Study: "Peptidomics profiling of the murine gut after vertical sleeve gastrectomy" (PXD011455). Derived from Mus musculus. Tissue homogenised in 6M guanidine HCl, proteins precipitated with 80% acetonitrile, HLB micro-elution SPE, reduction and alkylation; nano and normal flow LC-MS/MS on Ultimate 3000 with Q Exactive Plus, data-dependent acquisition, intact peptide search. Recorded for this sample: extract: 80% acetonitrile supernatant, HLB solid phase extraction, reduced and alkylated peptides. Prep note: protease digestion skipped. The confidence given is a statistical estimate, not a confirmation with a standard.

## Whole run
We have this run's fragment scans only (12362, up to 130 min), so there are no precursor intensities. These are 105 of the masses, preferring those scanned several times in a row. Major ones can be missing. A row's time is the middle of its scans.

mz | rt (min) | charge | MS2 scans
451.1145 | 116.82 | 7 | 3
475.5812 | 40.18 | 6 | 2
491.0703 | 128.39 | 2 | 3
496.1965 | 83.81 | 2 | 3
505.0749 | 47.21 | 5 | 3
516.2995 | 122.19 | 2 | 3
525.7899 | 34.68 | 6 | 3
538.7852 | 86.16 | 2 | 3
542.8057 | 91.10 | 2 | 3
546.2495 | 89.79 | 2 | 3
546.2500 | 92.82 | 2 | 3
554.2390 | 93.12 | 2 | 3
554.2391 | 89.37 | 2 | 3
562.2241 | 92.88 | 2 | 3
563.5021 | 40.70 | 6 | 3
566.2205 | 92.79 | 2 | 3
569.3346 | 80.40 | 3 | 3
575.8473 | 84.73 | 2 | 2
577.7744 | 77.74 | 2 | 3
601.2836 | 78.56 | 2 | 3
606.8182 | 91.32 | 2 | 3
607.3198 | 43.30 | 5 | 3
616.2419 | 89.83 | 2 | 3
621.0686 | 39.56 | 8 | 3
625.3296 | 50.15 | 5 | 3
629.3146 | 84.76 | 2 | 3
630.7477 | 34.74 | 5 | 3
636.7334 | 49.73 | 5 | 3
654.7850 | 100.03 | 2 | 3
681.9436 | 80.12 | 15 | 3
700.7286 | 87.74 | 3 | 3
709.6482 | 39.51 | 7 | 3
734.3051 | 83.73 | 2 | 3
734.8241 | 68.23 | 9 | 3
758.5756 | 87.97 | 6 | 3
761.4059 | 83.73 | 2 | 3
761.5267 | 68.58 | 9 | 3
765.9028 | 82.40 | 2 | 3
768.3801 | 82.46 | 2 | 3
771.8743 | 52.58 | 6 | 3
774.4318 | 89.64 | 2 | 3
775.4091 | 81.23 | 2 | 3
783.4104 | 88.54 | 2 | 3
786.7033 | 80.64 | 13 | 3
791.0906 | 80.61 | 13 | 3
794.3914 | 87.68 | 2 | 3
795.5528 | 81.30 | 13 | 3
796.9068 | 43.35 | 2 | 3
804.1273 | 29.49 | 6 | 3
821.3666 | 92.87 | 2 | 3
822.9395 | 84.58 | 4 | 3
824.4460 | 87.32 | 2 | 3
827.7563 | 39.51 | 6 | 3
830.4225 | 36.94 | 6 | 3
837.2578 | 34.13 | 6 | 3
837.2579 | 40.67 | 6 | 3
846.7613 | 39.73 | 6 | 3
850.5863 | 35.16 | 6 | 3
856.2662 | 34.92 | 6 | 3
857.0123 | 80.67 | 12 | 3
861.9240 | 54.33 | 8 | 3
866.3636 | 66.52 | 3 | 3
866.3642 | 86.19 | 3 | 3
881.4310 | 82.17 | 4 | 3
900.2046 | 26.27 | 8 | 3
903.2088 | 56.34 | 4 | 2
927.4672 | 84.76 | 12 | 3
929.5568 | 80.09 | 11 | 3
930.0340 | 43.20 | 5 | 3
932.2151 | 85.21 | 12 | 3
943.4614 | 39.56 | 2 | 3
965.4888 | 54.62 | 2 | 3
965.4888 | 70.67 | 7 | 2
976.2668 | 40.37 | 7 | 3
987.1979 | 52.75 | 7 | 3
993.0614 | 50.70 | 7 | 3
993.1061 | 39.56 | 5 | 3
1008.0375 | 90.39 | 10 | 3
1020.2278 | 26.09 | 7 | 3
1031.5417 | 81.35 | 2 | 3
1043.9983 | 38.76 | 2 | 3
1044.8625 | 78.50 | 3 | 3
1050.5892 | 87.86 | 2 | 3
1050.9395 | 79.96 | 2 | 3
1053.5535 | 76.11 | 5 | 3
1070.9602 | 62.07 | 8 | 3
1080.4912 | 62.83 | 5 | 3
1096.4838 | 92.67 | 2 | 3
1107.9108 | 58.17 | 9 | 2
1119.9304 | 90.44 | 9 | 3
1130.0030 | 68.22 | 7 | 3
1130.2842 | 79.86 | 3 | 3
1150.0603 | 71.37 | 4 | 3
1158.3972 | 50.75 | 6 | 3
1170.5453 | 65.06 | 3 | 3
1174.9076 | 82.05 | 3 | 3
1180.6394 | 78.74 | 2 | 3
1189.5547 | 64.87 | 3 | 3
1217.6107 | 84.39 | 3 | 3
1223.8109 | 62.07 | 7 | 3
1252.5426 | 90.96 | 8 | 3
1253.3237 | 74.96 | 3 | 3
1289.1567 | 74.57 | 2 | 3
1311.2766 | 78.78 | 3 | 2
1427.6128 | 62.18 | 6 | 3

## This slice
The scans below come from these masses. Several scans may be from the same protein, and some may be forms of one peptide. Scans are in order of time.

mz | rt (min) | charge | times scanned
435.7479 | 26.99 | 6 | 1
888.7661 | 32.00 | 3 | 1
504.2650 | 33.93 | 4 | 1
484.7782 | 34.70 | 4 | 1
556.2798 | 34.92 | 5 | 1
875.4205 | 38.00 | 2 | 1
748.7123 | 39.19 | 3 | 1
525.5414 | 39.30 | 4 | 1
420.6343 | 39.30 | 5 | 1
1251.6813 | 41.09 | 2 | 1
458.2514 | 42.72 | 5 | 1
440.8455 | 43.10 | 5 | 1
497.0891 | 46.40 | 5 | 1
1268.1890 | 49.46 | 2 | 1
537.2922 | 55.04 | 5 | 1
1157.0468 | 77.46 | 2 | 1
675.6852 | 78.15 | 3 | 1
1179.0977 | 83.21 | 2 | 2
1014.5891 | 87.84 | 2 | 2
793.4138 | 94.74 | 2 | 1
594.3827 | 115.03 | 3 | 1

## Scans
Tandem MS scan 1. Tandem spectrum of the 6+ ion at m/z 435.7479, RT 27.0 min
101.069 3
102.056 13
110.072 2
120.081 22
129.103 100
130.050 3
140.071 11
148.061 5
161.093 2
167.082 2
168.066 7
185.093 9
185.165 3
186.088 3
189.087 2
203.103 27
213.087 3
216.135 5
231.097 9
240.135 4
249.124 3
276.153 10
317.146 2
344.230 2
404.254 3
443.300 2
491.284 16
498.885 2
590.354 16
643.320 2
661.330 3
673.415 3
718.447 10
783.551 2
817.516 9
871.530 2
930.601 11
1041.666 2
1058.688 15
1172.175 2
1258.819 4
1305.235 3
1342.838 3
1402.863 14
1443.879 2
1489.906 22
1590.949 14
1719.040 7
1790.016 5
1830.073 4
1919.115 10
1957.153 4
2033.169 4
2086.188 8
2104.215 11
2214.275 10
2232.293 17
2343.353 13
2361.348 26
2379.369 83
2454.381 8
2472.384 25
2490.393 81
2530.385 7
Top hit: TEFKANAEKTSGSSIKIVKVSKKE (confident)
From: ATP synthase F(1) complex subunit epsilon, mitochondrial (Atp5f1e, P56382)
Peak identities: 148.061 (y(1) +E), 276.153 (y(2) +K), 404.254 (y(3) +K), 491.284 (y(4) +S), 590.354 (y(5) +V), 718.447 (y(6) +K), 817.516 (y(7) +V), 930.601 (y(8) +I), 1058.688 (y(9) +K), 1258.819 (y(11) +SI), 1402.863 (y(13) +GS), 1489.906 (y(14) +S), 1590.949 (y(15) +T), 1719.040 (y(16) +K), 1919.115 (y(18) +AE), 2033.169 (y(19) +N), 2104.215 (y(20) +A), 2232.293 (y(21) +K), 2379.369 (y(22) +F), 231.097 (b(2) +TE), 130.050 (y(1)-H2O), 1041.666 (y(9)-NH3), 1830.073 (y(17)-H2O), 2086.188 (y(20)-H2O), 2214.275 (y(21)-H2O), 2361.348 (y(22)-H2O), 2490.393 (y(23)-H2O), 213.087 (b(2)-H2O), 203.103 (a(2)), 1305.235 (parent 2+), 161.093 (TS-CO internal), 186.088 (AN internal), 189.087 (TS internal), 216.135 (SK internal), 344.230 (SKK internal), 443.300 (KVSK internal), 102.056 (E immonium), 120.081 (F immonium)

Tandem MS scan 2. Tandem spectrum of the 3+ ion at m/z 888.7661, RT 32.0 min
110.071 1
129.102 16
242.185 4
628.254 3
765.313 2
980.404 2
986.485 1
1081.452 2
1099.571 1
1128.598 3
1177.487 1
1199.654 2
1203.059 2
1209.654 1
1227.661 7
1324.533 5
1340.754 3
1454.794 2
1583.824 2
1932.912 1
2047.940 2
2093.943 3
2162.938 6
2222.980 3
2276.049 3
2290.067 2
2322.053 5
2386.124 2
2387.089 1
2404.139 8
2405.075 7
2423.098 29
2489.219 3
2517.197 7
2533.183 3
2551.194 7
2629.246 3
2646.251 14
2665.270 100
Top hit: IKTVETRDGQVINETSQHHDDLE (confident)
From: Vimentin (Vim, P20152)
Peak identities: 628.254 (y(5)), 765.313 (y(6) +H), 980.404 (y(8) +SQ), 1081.452 (y(9) +T), 1324.533 (y(11) +NE), 2093.943 (y(18)), 2222.980 (y(19) +E), 2322.053 (y(20) +V), 2423.098 (y(21) +T), 2551.194 (y(22) +K), 242.185 (b(2) +IK), 1128.598 (b(10)), 1227.661 (b(11) +V), 1340.754 (b(12) +I), 1454.794 (b(13) +N), 1583.824 (b(14) +E), 2404.139 (b(21)), 2405.075 (y(21)-H2O), 2533.183 (y(22)-H2O), 1209.654 (b(11)-H2O), 2386.124 (b(21)-H2O), 110.071 (H immonium)

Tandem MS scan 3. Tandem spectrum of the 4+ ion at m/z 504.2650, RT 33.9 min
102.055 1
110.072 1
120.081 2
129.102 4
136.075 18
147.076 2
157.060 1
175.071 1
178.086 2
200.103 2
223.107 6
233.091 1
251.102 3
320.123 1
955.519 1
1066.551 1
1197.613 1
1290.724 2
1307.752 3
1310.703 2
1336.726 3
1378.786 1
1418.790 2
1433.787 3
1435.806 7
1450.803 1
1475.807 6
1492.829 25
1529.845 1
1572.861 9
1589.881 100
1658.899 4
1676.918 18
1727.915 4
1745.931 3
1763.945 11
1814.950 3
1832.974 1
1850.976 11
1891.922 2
Top hit: YSSSPGGAYVTRSSAVRLR (probable)
From: Vimentin (Vim, P20152)
Peak identities: 1307.752 (y(11)), 1378.786 (y(12) +A), 1435.806 (y(13) +G), 1492.829 (y(14) +G), 1589.881 (y(15) +P), 1676.918 (y(16) +S), 1763.945 (y(17) +S), 1850.976 (y(18) +S), 251.102 (b(2) +YS), 1290.724 (y(11)-NH3), 1418.790 (y(13)-NH3), 1475.807 (y(14)-NH3), 1572.861 (y(15)-NH3), 1658.899 (y(16)-H2O), 1745.931 (y(17)-H2O), 1832.974 (y(18)-H2O), 233.091 (b(2)-H2O), 320.123 (b(3)-H2O), 223.107 (a(2)), 147.076 (SS-CO internal), 157.060 (SS-H2O internal), 175.071 (SS internal), 136.075 (Y immonium)

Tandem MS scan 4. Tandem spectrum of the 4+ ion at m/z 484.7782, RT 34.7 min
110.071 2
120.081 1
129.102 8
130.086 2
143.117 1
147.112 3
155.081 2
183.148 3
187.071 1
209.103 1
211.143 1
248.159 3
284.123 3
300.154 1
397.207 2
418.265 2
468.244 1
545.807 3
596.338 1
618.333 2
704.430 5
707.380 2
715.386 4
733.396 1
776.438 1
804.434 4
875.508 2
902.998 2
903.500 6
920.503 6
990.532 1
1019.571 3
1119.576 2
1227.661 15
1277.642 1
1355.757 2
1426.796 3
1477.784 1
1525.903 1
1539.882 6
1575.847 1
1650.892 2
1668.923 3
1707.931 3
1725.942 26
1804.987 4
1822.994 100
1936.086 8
Top hit: LPGELAKHAVSEGTKAVTK (confident)
From: H2B.U histone 2 (H2bu2, Q9D2U9) (or a close relative)
Peak identities: 147.112 (y(1) +K), 248.159 (y(2) +T), 418.265 (y(4) +AV), 704.430 (y(7) +GTK), 920.503 (y(9) +SE), 1019.571 (y(10) +V), 545.807 (y(11) 2+ +A), 1227.661 (y(12) +H), 1355.757 (y(13) +K), 1426.796 (y(14) +A), 1539.882 (y(15) +L), 1668.923 (y(16) +E), 1725.942 (y(17) +G), 1822.994 (y(18) +P), 211.143 (b(2) +LP), 397.207 (b(4) +GE), 129.102 (y(1)-H2O), 130.086 (y(1)-NH3), 1707.931 (y(17)-H2O), 1804.987 (y(18)-H2O), 902.998 (y(18)-H2O 2+), 183.148 (a(2)), 1936.086 (parent), 155.081 (PG internal), 187.071 (GE internal), 209.103 (HA internal), 284.123 (PGE internal), 300.154 (GEL internal), 468.244 (PGELA internal), 596.338 (PGELAK internal), 110.071 (H immonium)

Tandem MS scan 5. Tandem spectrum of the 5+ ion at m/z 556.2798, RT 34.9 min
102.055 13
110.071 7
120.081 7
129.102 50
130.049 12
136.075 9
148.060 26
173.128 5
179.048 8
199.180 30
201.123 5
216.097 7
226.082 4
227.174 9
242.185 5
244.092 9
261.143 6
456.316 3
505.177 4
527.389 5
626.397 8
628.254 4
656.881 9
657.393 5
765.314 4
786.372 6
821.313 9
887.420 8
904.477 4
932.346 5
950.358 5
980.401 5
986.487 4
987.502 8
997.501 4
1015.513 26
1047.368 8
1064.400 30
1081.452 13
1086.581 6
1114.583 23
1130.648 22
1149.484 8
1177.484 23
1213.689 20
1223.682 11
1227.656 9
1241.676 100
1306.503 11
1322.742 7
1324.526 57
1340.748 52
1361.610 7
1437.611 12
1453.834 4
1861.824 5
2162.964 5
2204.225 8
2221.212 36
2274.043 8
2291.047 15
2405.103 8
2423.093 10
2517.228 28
Compared with scan 2, this peptide measures about 113.09 Da heavier. Shared peaks include scan 2's y(5), y(6), y(8), y(9), y(11) and y(21). Moved by the same mass: that scan's b(10) to 1241.676 (b(11) here), b(11) to 1340.748 (b(12) here), b(12) to 1453.834 (b(13) here), b(21) to 2517.228 (b(22) here).
Top hit: LIKTVETRDGQVINETSQHHDDLE (confident)
From: Vimentin (Vim, P20152)
Peak identities: 148.060 (y(1) +E), 261.143 (y(2) +L), 628.254 (y(5) +HDD), 765.314 (y(6) +H), 980.401 (y(8) +SQ), 1081.452 (y(9) +T), 1324.526 (y(11) +NE), 1437.611 (y(12) +I), 2423.093 (y(21)), 227.174 (b(2) +LI), 456.316 (b(4) +KT), 1241.676 (b(11)), 1340.748 (b(12) +V), 1453.834 (b(13) +I), 2517.228 (b(22)), 130.049 (y(1)-H2O), 2405.103 (y(21)-H2O), 1223.682 (b(11)-H2O), 1322.742 (b(12)-H2O), 199.180 (a(2)), 1213.689 (a(11)), 173.128 (TV-CO internal), 201.123 (TV internal), 216.097 (SQ internal), 226.082 (NE-H2O internal), 242.185 (IK internal), 244.092 (NE internal), 505.177 (HHDD internal), 102.055 (E immonium), 110.071 (H immonium)

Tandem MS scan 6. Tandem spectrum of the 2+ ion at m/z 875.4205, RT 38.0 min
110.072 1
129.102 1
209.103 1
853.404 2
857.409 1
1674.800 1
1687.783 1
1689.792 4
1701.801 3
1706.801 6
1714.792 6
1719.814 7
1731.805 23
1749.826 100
Top hit: [+42.0106]-STRSVSSSSYRRMFG (possible)
From: Vimentin (Vim, P20152), if the peptide is right
Peak identities: 1674.800 (b(14)), 1749.826 (parent)

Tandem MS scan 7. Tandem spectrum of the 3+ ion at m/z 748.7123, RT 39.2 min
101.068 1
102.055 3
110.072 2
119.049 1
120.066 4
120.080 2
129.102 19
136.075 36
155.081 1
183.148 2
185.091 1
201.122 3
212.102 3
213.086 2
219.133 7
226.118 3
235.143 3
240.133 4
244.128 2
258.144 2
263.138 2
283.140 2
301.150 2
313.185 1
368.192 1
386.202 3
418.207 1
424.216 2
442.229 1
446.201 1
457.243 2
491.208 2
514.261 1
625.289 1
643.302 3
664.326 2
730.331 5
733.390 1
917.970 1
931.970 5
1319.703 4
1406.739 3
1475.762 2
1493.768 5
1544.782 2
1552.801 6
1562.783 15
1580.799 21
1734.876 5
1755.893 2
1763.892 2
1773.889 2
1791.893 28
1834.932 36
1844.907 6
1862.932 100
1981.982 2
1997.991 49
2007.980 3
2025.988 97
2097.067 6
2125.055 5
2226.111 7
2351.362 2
Top hit: SALRPSTSRSLYSSSPGGAYVT (probable)
From: Vimentin (Vim, P20152)
Peak identities: 120.066 (y(1) +T), 219.133 (y(2) +V), 664.326 (y(7)), 1319.703 (b(12)), 1406.739 (b(13) +S), 1493.768 (b(14) +S), 1580.799 (b(15) +S), 1734.876 (b(17) +PG), 1791.893 (b(18) +G), 1862.932 (b(19) +A), 931.970 (b(19) 2+), 2025.988 (b(20) +Y), 2125.055 (b(21) +V), 102.055 (y(1)-H2O), 201.122 (y(2)-H2O), 1475.762 (b(14)-H2O), 1562.783 (b(15)-H2O), 1773.889 (b(18)-H2O), 1844.907 (b(19)-H2O), 2007.980 (b(20)-H2O), 1552.801 (a(15)), 1763.892 (a(18)), 1834.932 (a(19)), 1997.991 (a(20)), 2097.067 (a(21)), 155.081 (PG internal), 185.091 (PS internal), 212.102 (PGG internal), 235.143 (YV-CO internal), 263.138 (YV internal), 283.140 (PGGA internal), 446.201 (PGGAY internal), 136.075 (Y immonium)

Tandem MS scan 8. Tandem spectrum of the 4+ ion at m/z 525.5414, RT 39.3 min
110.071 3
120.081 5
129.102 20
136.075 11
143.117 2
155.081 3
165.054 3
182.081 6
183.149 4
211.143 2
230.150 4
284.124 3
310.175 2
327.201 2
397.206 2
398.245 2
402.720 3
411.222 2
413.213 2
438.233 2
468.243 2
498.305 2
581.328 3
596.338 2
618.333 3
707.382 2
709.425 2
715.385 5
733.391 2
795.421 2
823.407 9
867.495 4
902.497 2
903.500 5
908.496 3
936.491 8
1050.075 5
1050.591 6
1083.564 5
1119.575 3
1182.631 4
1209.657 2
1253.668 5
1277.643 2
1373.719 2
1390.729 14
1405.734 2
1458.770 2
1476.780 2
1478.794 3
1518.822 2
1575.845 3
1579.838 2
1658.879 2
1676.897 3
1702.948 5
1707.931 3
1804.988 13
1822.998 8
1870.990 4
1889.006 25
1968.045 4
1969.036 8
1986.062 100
Compared with scan 4, the neutral mass is about 163.05 Da heavier. The peaks in common include that scan's b(2) and b(4). Shifted by that mass: that scan's y(2) to 411.222 (y(3) here), y(7) to 867.495 (y(8) here), y(9) to 1083.564 (y(10) here), y(10) to 1182.631 (y(11) here), y(15) to 1702.948 (y(16) here).
Top hit: LPGELAKHAVSEGTKAVTKY (confident)
From: H2B.U histone 2 (H2bu2, Q9D2U9) (or a close relative)
Peak identities: 182.081 (y(1) +Y), 310.175 (y(2) +K), 411.222 (y(3) +T), 867.495 (y(8)), 1083.564 (y(10) +SE), 1182.631 (y(11) +V), 1253.668 (y(12) +A), 1702.948 (y(16)), 1889.006 (y(18) +GE), 1986.062 (y(19) +P), 211.143 (b(2) +LP), 397.206 (b(4) +GE), 581.328 (b(6) +LA), 709.425 (b(7) +K), 1390.729 (b(14)), 1518.822 (b(15) +K), 618.333 (y(12)-H2O 2+), 1870.990 (y(18)-H2O), 936.491 (y(18)-NH3 2+), 1968.045 (y(19)-H2O), 1969.036 (y(19)-NH3), 183.149 (a(2)), 1050.075 (parent 2+), 155.081 (PG internal), 230.150 (TK internal), 284.124 (PGE internal), 468.243 (PGELA internal), 596.338 (PGELAK internal), 110.071 (H immonium), 136.075 (Y immonium)

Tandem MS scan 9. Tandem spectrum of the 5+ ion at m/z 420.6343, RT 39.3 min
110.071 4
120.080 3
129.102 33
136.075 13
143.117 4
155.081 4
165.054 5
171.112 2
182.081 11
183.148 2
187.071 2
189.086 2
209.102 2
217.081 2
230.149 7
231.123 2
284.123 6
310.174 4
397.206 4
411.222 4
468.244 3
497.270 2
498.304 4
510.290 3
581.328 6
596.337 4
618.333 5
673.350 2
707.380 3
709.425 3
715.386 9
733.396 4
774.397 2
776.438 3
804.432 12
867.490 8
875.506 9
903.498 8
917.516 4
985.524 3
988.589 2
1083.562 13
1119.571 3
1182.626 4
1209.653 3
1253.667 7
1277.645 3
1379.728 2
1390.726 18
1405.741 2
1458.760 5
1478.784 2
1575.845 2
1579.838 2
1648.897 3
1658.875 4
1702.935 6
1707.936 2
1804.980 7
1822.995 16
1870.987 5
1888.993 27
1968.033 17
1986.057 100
Same neutral mass as scan 8, in a different charge state and at about the same time. The peaks in common include scan 8's y(3), y(8), y(10), y(11), y(12), y(16), y(18) and y(19).
Top hit: LPGELAKHAVSEGTKAVTKY (confident)
From: H2B.U histone 2 (H2bu2, Q9D2U9) (or a close relative)
Peak identities: 182.081 (y(1) +Y), 310.174 (y(2) +K), 411.222 (y(3) +T), 867.490 (y(8)), 1083.562 (y(10) +SE), 1182.626 (y(11) +V), 1253.667 (y(12) +A), 1702.935 (y(16)), 1888.993 (y(18) +GE), 1986.057 (y(19) +P), 397.206 (b(4)), 510.290 (b(5) +L), 581.328 (b(6) +A), 709.425 (b(7) +K), 917.516 (b(9) +HA), 1390.726 (b(14)), 618.333 (y(12)-H2O 2+), 1870.987 (y(18)-H2O), 1968.033 (y(19)-H2O), 183.148 (a(2)), 143.117 (AV-CO internal), 155.081 (PG internal), 171.112 (AV internal), 187.071 (GE internal), 189.086 (SE-CO internal), 209.102 (HA internal), 217.081 (SE internal), 230.149 (TK internal), 284.123 (PGE internal), 468.244 (PGELA internal), 596.337 (PGELAK internal), 110.071 (H immonium), 136.075 (Y immonium)

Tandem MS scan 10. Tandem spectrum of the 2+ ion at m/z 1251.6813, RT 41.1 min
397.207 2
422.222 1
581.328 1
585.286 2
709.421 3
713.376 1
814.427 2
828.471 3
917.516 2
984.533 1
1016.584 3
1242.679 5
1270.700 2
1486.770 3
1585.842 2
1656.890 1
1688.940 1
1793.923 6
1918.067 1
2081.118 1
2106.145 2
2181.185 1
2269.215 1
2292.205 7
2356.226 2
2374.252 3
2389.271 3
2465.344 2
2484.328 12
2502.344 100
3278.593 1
Compared with scan 8, the neutral mass is about 403.21 Da heavier. Recurring here: scan 8's b(4), b(6) and b(7). Shifted by that mass: scan 8's y(1) to 585.286 (y(5) here), y(2) to 713.376 (y(6) here), y(3) to 814.427 (y(7) here), y(8) to 1270.700 (y(12) here), y(10) to 1486.770 (y(14) here).
Top hit: LPGELAKHAVSEGTKAVTKYTSSK (confident)
From: H2B.U histone 2 (H2bu2, Q9D2U9) (or a close relative)
Peak identities: 422.222 (y(4)), 585.286 (y(5) +Y), 713.376 (y(6) +K), 814.427 (y(7) +T), 984.533 (y(9) +AV), 1270.700 (y(12) +GTK), 1486.770 (y(14) +SE), 1585.842 (y(15) +V), 1656.890 (y(16) +A), 1793.923 (y(17) +H), 2106.145 (y(20) +LAK), 2292.205 (y(22) +GE), 2389.271 (y(23) +P), 397.207 (b(4)), 581.328 (b(6) +LA), 709.421 (b(7) +K), 917.516 (b(9) +HA), 1016.584 (b(10) +V), 1688.940 (b(17)), 1918.067 (b(19) +TK), 2081.118 (b(20) +Y), 2269.215 (b(22) +TS), 2356.226 (b(23) +S), 828.471 (b(8)-H2O), 1242.679 (parent-H2O 2+), 2502.344 (parent)

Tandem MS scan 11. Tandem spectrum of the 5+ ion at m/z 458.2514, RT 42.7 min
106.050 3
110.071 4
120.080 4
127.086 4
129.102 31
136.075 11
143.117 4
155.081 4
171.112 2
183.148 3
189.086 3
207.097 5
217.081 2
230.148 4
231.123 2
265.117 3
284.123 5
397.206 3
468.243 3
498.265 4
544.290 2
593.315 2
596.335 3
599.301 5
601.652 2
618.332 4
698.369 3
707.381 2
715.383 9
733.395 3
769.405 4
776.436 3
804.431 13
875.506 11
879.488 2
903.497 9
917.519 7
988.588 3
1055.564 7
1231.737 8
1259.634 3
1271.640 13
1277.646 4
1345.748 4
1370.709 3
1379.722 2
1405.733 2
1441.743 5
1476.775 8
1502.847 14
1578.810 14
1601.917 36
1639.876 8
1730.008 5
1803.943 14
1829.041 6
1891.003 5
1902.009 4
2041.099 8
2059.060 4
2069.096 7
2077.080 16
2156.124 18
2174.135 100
Against scan 8, this peptide measures about 188.08 Da heavier. Shared peaks include that scan's b(4). Shifted by that mass: scan 8's y(3) to 599.301 (y(5) here), y(8) to 1055.564 (y(10) here), y(10) to 1271.640 (y(12) here), y(11) to 1370.709 (y(13) here), y(12) to 1441.743 (y(14) here).
Top hit: LPGELAKHAVSEGTKAVTKYTS (confident)
From: H2B.U histone 2 (H2bu2, Q9D2U9) (or a close relative)
Peak identities: 106.050 (y(1) +S), 207.097 (y(2) +T), 599.301 (y(5) +TKY), 698.369 (y(6) +V), 769.405 (y(7) +A), 1055.564 (y(10) +GTK), 1271.640 (y(12) +SE), 1370.709 (y(13) +V), 1441.743 (y(14) +A), 1578.810 (y(15) +H), 593.315 (y(17) 3+ +AK), 1891.003 (y(18) +L), 2077.080 (y(20) +GE), 2174.135 (y(21) +P), 397.206 (b(4)), 917.519 (b(9)), 189.086 (y(2)-H2O), 879.488 (y(8)-H2O), 2059.060 (y(20)-H2O), 2156.124 (y(21)-H2O), 183.148 (a(2)), 127.086 (PG-CO internal), 143.117 (AV-CO internal), 155.081 (PG internal), 171.112 (AV internal), 217.081 (SE internal), 230.148 (TK internal), 265.117 (YT internal), 284.123 (PGE internal), 468.243 (PGELA internal), 596.335 (PGELAK internal), 110.071 (H immonium), 136.075 (Y immonium)

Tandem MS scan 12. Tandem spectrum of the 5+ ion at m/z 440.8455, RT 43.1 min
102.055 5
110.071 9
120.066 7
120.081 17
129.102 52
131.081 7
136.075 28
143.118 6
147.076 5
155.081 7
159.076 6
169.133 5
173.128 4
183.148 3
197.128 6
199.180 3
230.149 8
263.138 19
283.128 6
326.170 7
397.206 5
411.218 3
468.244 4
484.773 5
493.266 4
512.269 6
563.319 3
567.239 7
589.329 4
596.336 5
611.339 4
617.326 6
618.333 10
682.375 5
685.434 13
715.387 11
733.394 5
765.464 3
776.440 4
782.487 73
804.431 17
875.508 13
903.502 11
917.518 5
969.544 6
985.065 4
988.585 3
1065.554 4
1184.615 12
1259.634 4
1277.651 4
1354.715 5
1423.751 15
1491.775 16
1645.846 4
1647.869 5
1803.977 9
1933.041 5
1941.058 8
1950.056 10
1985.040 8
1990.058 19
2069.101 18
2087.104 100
Compared with scan 11, the neutral mass is about 87.03 Da lighter. Shared peaks include scan 11's b(4) and b(9). Moved by the same mass: that scan's y(2) to 120.066 (y(1) here), y(5) to 512.269 (y(4) here), y(6) to 611.339 (y(5) here), y(7) to 682.375 (y(6) here), y(12) to 1184.615 (y(11) here).
Top hit: LPGELAKHAVSEGTKAVTKYT (confident)
From: H2B.U histone 2 (H2bu2, Q9D2U9) (or a close relative)
Peak identities: 120.066 (y(1) +T), 283.128 (y(2) +Y), 411.218 (y(3) +K), 512.269 (y(4) +T), 611.339 (y(5) +V), 682.375 (y(6) +A), 484.773 (y(9) 2+ +GTK), 1184.615 (y(11) +SE), 1354.715 (y(13) +AV), 1491.775 (y(14) +H), 1803.977 (y(17) +LAK), 1933.041 (y(18) +E), 1990.058 (y(19) +G), 2087.104 (y(20) +P), 397.206 (b(4)), 917.518 (b(9)), 102.055 (y(1)-H2O), 2069.101 (y(20)-H2O), 563.319 (b(6)-H2O), 183.148 (a(2)), 468.244 (PGELA internal), 596.336 (PGELAK internal), 110.071 (H immonium), 136.075 (Y immonium)

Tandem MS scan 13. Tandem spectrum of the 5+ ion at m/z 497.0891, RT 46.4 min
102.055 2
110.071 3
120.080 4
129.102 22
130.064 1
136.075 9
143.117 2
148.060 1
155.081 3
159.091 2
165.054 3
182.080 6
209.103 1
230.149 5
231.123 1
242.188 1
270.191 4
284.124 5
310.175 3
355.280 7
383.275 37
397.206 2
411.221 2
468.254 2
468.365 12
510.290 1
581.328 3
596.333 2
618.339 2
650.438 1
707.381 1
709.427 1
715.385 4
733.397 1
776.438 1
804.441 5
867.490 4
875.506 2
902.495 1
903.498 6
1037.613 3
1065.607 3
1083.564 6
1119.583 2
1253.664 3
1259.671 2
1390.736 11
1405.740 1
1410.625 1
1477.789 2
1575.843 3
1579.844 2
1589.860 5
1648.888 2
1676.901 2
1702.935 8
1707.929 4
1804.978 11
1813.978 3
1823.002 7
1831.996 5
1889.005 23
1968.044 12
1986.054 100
Against scan 8, the neutral mass is about 382.27 Da heavier. Shared peaks include scan 8's y(2), y(3), y(8), y(10), y(12), y(16), y(18) and y(19).
Top hit: RLLLPGELAKHAVSEGTKAVTKY (confident)
From: H2B.U histone 2 (H2bu2, Q9D2U9) (or a close relative)
Peak identities: 182.080 (y(1) +Y), 310.175 (y(2) +K), 411.221 (y(3) +T), 510.290 (y(4) +V), 581.328 (y(5) +A), 709.427 (y(6) +K), 867.490 (y(8) +GT), 1083.564 (y(10) +SE), 1253.664 (y(12) +AV), 1390.736 (y(13) +H), 1589.860 (y(15) +AK), 1702.935 (y(16) +L), 1831.996 (y(17) +E), 1889.005 (y(18) +G), 1986.054 (y(19) +P), 270.191 (b(2) +RL), 383.275 (b(3) +L), 650.438 (b(6) +LPG), 618.339 (y(12)-H2O 2+), 1813.978 (y(17)-H2O), 1968.044 (y(19)-H2O), 355.280 (a(3)), 155.081 (PG internal), 209.103 (HA internal), 230.149 (TK internal), 284.124 (PGE internal), 397.206 (LPGE internal), 596.333 (PGELAK internal), 102.055 (E immonium), 110.071 (H immonium), 136.075 (Y immonium)

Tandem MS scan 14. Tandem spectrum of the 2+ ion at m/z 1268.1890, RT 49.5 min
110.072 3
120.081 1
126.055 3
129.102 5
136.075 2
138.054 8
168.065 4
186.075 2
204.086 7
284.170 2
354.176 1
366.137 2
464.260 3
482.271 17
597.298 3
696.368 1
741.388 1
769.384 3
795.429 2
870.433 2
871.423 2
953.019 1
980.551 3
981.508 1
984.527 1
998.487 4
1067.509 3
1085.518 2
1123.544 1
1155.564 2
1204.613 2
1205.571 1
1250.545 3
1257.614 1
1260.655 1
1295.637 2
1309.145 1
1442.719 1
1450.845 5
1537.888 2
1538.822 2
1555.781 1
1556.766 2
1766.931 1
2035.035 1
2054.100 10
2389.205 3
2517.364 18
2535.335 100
Top hit: IIFEEHTQSPIFLGKVVDPTHK (confident)
From: Alpha-1-antitrypsin 1-1 (Serpina1a, P07758)
Peak identities: 284.170 (y(2) +HK), 482.271 (y(4) +PT), 597.298 (y(5) +D), 696.368 (y(6) +V), 795.429 (y(7) +V), 980.551 (y(9) +GK), 1450.845 (y(13)), 1537.888 (y(14) +S), 769.384 (b(6)), 870.433 (b(7) +T), 998.487 (b(8) +Q), 1085.518 (b(9) +S), 1295.637 (b(11) +PI), 1442.719 (b(12) +F), 2054.100 (b(18)), 129.102 (y(1)-H2O), 464.260 (y(4)-H2O), 1067.509 (b(9)-H2O), 741.388 (a(6)), 110.072 (H immonium), 120.081 (F immonium)

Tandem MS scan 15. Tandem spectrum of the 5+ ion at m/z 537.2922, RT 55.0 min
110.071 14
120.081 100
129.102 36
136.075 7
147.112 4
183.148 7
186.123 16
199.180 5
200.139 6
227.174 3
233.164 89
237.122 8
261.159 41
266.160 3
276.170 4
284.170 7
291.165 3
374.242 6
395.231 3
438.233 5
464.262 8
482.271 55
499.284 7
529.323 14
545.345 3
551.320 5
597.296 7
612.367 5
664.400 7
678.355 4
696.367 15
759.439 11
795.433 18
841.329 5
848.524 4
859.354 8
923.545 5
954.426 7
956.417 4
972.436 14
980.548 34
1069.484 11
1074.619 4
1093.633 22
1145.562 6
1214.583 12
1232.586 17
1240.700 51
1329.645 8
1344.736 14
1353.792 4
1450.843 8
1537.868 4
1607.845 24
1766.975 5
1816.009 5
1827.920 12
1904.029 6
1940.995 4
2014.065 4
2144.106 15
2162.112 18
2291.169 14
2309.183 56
Relative to scan 14, the neutral mass is about 147.06 Da heavier. The peaks in common include that scan's y(2), y(4), y(5), y(6), y(7), y(9), y(13) and y(14). Shifted by that mass: scan 14's b(8) to 1145.562 (b(9) here), b(9) to 1232.586 (b(10) here).
Top hit: FIIFEEHTQSPIFLGKVVDPTHK (confident)
From: Alpha-1-antitrypsin 1-1 (Serpina1a, P07758)
Peak identities: 147.112 (y(1) +K), 284.170 (y(2) +H), 482.271 (y(4) +PT), 597.296 (y(5) +D), 696.367 (y(6) +V), 795.433 (y(7) +V), 980.548 (y(9) +GK), 1093.633 (y(10) +L), 1240.700 (y(11) +F), 1353.792 (y(12) +I), 1450.843 (y(13) +P), 1537.868 (y(14) +S), 1766.975 (y(16) +TQ), 1904.029 (y(17) +H), 2162.112 (y(19) +EE), 2309.183 (y(20) +F), 261.159 (b(2) +FI), 374.242 (b(3) +I), 1145.562 (b(9)), 1232.586 (b(10) +S), 1329.645 (b(11) +P), 129.102 (y(1)-H2O), 266.160 (y(2)-H2O), 464.262 (y(4)-H2O), 2144.106 (y(19)-H2O), 2291.169 (y(20)-H2O), 1214.583 (b(10)-H2O), 233.164 (a(2)), 186.123 (GK internal), 199.180 (II-CO internal), 227.174 (II internal), 110.071 (H immonium), 120.081 (F immonium)

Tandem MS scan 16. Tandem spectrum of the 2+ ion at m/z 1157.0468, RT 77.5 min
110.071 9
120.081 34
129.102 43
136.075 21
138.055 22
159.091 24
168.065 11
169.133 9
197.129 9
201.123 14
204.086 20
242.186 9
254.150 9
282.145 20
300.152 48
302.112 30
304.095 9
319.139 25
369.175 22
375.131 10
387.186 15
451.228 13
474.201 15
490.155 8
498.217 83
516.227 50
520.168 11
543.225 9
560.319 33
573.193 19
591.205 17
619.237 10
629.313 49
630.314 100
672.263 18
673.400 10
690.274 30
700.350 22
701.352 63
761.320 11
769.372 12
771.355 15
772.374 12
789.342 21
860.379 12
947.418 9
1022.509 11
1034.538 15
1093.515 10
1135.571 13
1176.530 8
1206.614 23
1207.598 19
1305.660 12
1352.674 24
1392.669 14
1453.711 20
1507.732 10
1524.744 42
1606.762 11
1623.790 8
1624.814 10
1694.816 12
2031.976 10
Top hit: VTDDGMAVATGSWDSFLKIWN (probable)
From: Guanine nucleotide-binding protein G(I)/G(S)/G(T) subunit beta-2 (Gnb2, P62880) (or a close relative)
Peak identities: 319.139 (y(2) +WN), 560.319 (y(4) +KI), 673.400 (y(5) +L), 1453.711 (y(12)), 1524.744 (y(13) +A), 201.123 (b(2) +VT), 619.237 (b(6)), 690.274 (b(7) +A), 789.342 (b(8) +V), 860.379 (b(9) +A), 302.112 (y(2)-NH3), 672.263 (b(7)-H2O), 304.095 (DGM internal), 375.131 (DGMA internal), 120.081 (F immonium), 159.091 (W immonium)

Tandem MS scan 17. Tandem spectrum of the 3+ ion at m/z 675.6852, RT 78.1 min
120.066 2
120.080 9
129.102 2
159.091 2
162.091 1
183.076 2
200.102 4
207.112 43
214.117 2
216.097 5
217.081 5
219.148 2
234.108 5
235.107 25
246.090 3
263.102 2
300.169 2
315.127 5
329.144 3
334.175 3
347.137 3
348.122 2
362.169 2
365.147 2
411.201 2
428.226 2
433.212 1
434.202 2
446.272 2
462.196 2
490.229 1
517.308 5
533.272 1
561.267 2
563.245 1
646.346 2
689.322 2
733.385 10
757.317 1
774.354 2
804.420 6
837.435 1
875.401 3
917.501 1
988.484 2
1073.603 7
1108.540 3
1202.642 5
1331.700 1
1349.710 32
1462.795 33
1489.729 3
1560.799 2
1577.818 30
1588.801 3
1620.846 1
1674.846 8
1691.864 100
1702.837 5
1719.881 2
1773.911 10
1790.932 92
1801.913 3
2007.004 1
Top hit: SFVNDIFERIASEASRLA (confident)
From: H2B.U histone 2 (H2bu2, Q9D2U9) (or a close relative)
Peak identities: 446.272 (y(4)), 517.308 (y(5) +A), 646.346 (y(6) +E), 733.385 (y(7) +S), 804.420 (y(8) +A), 917.501 (y(9) +I), 1073.603 (y(10) +R), 1202.642 (y(11) +E), 1349.710 (y(12) +F), 1462.795 (y(13) +I), 1577.818 (y(14) +D), 1691.864 (y(15) +N), 1790.932 (y(16) +V), 235.107 (b(2) +SF), 334.175 (b(3) +V), 563.245 (b(5) +ND), 1108.540 (b(9)), 1331.700 (y(12)-H2O), 1560.799 (y(14)-NH3), 1674.846 (y(15)-NH3), 837.435 (y(15)-H2O 2+), 1773.911 (y(16)-NH3), 207.112 (a(2)), 214.117 (VN internal), 217.081 (SE internal), 329.144 (VND internal), 490.229 (NDIF internal), 120.080 (F immonium)

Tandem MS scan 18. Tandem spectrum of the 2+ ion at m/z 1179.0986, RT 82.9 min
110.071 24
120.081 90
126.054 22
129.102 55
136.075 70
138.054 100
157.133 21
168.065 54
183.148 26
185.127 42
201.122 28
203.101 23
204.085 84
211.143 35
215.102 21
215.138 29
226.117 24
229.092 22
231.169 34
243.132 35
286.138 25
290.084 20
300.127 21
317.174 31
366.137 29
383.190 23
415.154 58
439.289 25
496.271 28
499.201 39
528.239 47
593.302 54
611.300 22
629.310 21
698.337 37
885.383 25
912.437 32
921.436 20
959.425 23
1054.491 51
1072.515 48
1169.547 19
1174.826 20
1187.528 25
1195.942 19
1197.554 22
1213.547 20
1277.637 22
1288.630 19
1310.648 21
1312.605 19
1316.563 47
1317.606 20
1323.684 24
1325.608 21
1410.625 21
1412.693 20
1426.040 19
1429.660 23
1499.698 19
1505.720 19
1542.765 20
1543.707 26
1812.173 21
Top hit: EIASLDSENIDEILNNADVALV (probable)
From: Endoplasmic reticulum resident protein 44 (Erp44, Q9D1Q6)
Peak identities: 231.169 (y(2) +LV), 243.132 (b(2) +EI), 629.310 (b(6)), 959.425 (b(9) +SEN), 1072.515 (b(10) +I), 1187.528 (b(11) +D), 1429.660 (b(13) +EI), 383.190 (b(4)-H2O), 496.271 (b(5)-H2O), 611.300 (b(6)-H2O), 698.337 (b(7)-H2O), 1054.491 (b(10)-H2O), 215.138 (a(2)), 286.138 (ADV internal), 300.127 (NNA internal), 415.154 (NNAD internal)

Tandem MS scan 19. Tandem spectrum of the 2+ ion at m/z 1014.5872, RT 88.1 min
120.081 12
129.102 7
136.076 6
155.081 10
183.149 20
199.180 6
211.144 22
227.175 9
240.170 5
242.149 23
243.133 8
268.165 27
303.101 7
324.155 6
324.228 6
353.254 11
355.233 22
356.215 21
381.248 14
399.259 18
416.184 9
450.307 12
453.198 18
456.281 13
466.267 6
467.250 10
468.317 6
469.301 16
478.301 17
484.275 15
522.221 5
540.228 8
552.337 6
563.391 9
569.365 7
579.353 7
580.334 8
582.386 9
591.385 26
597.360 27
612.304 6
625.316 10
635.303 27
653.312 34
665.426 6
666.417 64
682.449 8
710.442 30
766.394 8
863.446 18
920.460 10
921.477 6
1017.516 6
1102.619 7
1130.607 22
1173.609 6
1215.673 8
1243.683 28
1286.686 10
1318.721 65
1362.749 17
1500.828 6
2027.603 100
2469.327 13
Top hit: LQLLELPPEESLPLGPLLG (confident)
From: Putative hydrolase DDAH2 (Ddah2, Q99LD8)
Peak identities: 399.259 (y(4)), 456.281 (y(5) +G), 569.365 (y(6) +L), 666.417 (y(7) +P), 1318.721 (y(13)), 242.149 (b(2) +LQ), 355.233 (b(3) +L), 468.317 (b(4) +L), 597.360 (b(5) +E), 710.442 (b(6) +L), 1362.749 (b(12)), 381.248 (y(4)-H2O), 450.307 (b(4)-H2O), 579.353 (b(5)-H2O), 580.334 (b(5)-NH3), 682.449 (a(6)), 268.165 (PLG internal), 324.155 (PPE internal), 324.228 (LPL internal), 356.215 (LLE internal), 453.198 (PPEE internal), 469.301 (LLEL internal), 478.301 (PLGPL internal), 484.275 (QLLE internal), 540.228 (PPEES internal), 591.385 (PLGPLL internal), 653.312 (PPEESL internal)

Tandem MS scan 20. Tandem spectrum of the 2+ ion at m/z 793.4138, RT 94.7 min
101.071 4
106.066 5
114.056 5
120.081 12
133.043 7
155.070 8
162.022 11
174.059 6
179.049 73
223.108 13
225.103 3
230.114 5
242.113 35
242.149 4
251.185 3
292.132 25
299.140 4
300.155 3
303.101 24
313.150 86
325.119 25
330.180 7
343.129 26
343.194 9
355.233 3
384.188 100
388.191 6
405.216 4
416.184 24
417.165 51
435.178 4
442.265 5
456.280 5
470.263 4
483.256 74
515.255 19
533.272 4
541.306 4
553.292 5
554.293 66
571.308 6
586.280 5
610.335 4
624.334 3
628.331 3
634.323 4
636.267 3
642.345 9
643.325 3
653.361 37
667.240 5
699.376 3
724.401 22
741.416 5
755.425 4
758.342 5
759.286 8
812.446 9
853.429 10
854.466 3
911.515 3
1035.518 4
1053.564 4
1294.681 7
Top hit: [+42.0106]-AQAAVAVAEVTQLLC[+57.0215] (confident)
From: Protein mono-ADP-ribosyltransferase PARP12 (Parp12, Q8BZ20)
Peak identities: 179.049 (y(1) +C[+57.0215]), 292.132 (y(2) +L), 405.216 (y(3) +L), 533.272 (y(4) +Q), 634.323 (y(5) +T), 114.056 (b(1) +[+42.0106]-A), 242.113 (b(2) +Q), 313.150 (b(3) +A), 384.188 (b(4) +A), 483.256 (b(5) +V), 554.293 (b(6) +A), 653.361 (b(7) +V), 724.401 (b(8) +A), 1053.564 (b(11) +EVT), 230.114 (TQ internal), 242.149 (QL internal), 300.155 (VAE internal), 343.194 (TQL internal), 355.233 (QLL internal), 442.265 (VTQL internal), 456.280 (TQLL internal), 101.071 (Q immonium), 133.043 (C(cam) immonium)

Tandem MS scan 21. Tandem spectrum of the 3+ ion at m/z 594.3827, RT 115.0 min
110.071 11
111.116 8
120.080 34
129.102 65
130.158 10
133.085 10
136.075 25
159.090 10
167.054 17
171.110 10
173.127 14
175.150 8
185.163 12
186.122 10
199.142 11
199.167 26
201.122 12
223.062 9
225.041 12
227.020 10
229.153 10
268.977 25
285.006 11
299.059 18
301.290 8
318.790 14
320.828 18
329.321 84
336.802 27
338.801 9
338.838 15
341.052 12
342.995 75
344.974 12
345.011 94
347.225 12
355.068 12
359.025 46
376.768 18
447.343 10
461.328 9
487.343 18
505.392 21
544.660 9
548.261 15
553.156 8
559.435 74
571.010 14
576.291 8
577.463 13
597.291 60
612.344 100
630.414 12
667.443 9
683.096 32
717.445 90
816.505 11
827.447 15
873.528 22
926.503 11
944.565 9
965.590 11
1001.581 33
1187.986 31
Top hit: [+42.0106]-AKKVVVIGAGVSGLISLK (probable)
From: Dimethylaniline monooxygenase [N-oxide-forming] 2 (Fmo2, Q8K2I3)
Peak identities: 347.225 (y(3) +SLK), 630.414 (y(6) +GLI), 717.445 (y(7) +S), 816.505 (y(8) +V), 873.528 (y(9) +G), 944.565 (y(10) +A), 1001.581 (y(11) +G), 667.443 (b(6)), 965.590 (b(10)), 129.102 (y(1)-H2O)

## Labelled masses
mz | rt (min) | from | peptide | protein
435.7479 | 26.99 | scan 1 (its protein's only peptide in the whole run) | TEFKANAEKTSGSSIKIVKVSKKE | Atp5f1e (rests on one peptide)
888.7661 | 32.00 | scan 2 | IKTVETRDGQVINETSQHHDDLE | Vim
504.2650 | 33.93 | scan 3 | YSSSPGGAYVTRSSAVRLR | Vim
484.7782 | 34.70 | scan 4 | LPGELAKHAVSEGTKAVTK | H2bu2 (or a close relative)
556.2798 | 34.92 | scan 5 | LIKTVETRDGQVINETSQHHDDLE | Vim
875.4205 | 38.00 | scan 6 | [+42.0106]-STRSVSSSSYRRMFG (uncertain) | Vim, if the peptide is right
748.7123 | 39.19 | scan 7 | SALRPSTSRSLYSSSPGGAYVT | Vim
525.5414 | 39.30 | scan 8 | LPGELAKHAVSEGTKAVTKY | H2bu2 (or a close relative)
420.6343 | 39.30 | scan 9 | LPGELAKHAVSEGTKAVTKY | H2bu2 (or a close relative)
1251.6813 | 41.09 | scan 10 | LPGELAKHAVSEGTKAVTKYTSSK | H2bu2 (or a close relative)
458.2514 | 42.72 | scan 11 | LPGELAKHAVSEGTKAVTKYTS | H2bu2 (or a close relative)
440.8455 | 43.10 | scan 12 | LPGELAKHAVSEGTKAVTKYT | H2bu2 (or a close relative)
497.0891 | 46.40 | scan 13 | RLLLPGELAKHAVSEGTKAVTKY | H2bu2 (or a close relative)
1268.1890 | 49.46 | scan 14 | IIFEEHTQSPIFLGKVVDPTHK | Serpina1a
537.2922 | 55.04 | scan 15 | FIIFEEHTQSPIFLGKVVDPTHK | Serpina1a
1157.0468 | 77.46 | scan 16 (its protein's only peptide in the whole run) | VTDDGMAVATGSWDSFLKIWN | Gnb2 (or a close relative) (rests on one peptide)
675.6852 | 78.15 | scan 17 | SFVNDIFERIASEASRLA | H2bu2 (or a close relative)
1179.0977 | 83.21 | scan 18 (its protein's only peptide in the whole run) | EIASLDSENIDEILNNADVALV | Erp44 (rests on one peptide)
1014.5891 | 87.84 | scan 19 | LQLLELPPEESLPLGPLLG | Ddah2
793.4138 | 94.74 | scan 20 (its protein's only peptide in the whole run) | [+42.0106]-AQAAVAVAEVTQLLC[+57.0215] | Parp12 (rests on one peptide)
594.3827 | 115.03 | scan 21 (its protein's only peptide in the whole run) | [+42.0106]-AKKVVVIGAGVSGLISLK | Fmo2 (rests on one peptide)

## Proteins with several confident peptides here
- Scans 2, 3, 5 and 7: 4 peptides of Vimentin (Vim, P20152). These scans cover residues 42-71 and 443-466 of its 466 residues. Scan 6 may belong here too.
- Scans 4, 8, 9, 10, 11, 12, 13 and 17: 7 peptides of H2B.U histone 2 (H2bu2, Q9D2U9). These scans cover residues 65-82 and 100-126 of its 126 residues. Each could also come from a close relative.
- Scans 14 and 15: 2 peptides of Alpha-1-antitrypsin 1-1 (Serpina1a, P07758). These scans cover residues 391-413 of its 413 residues.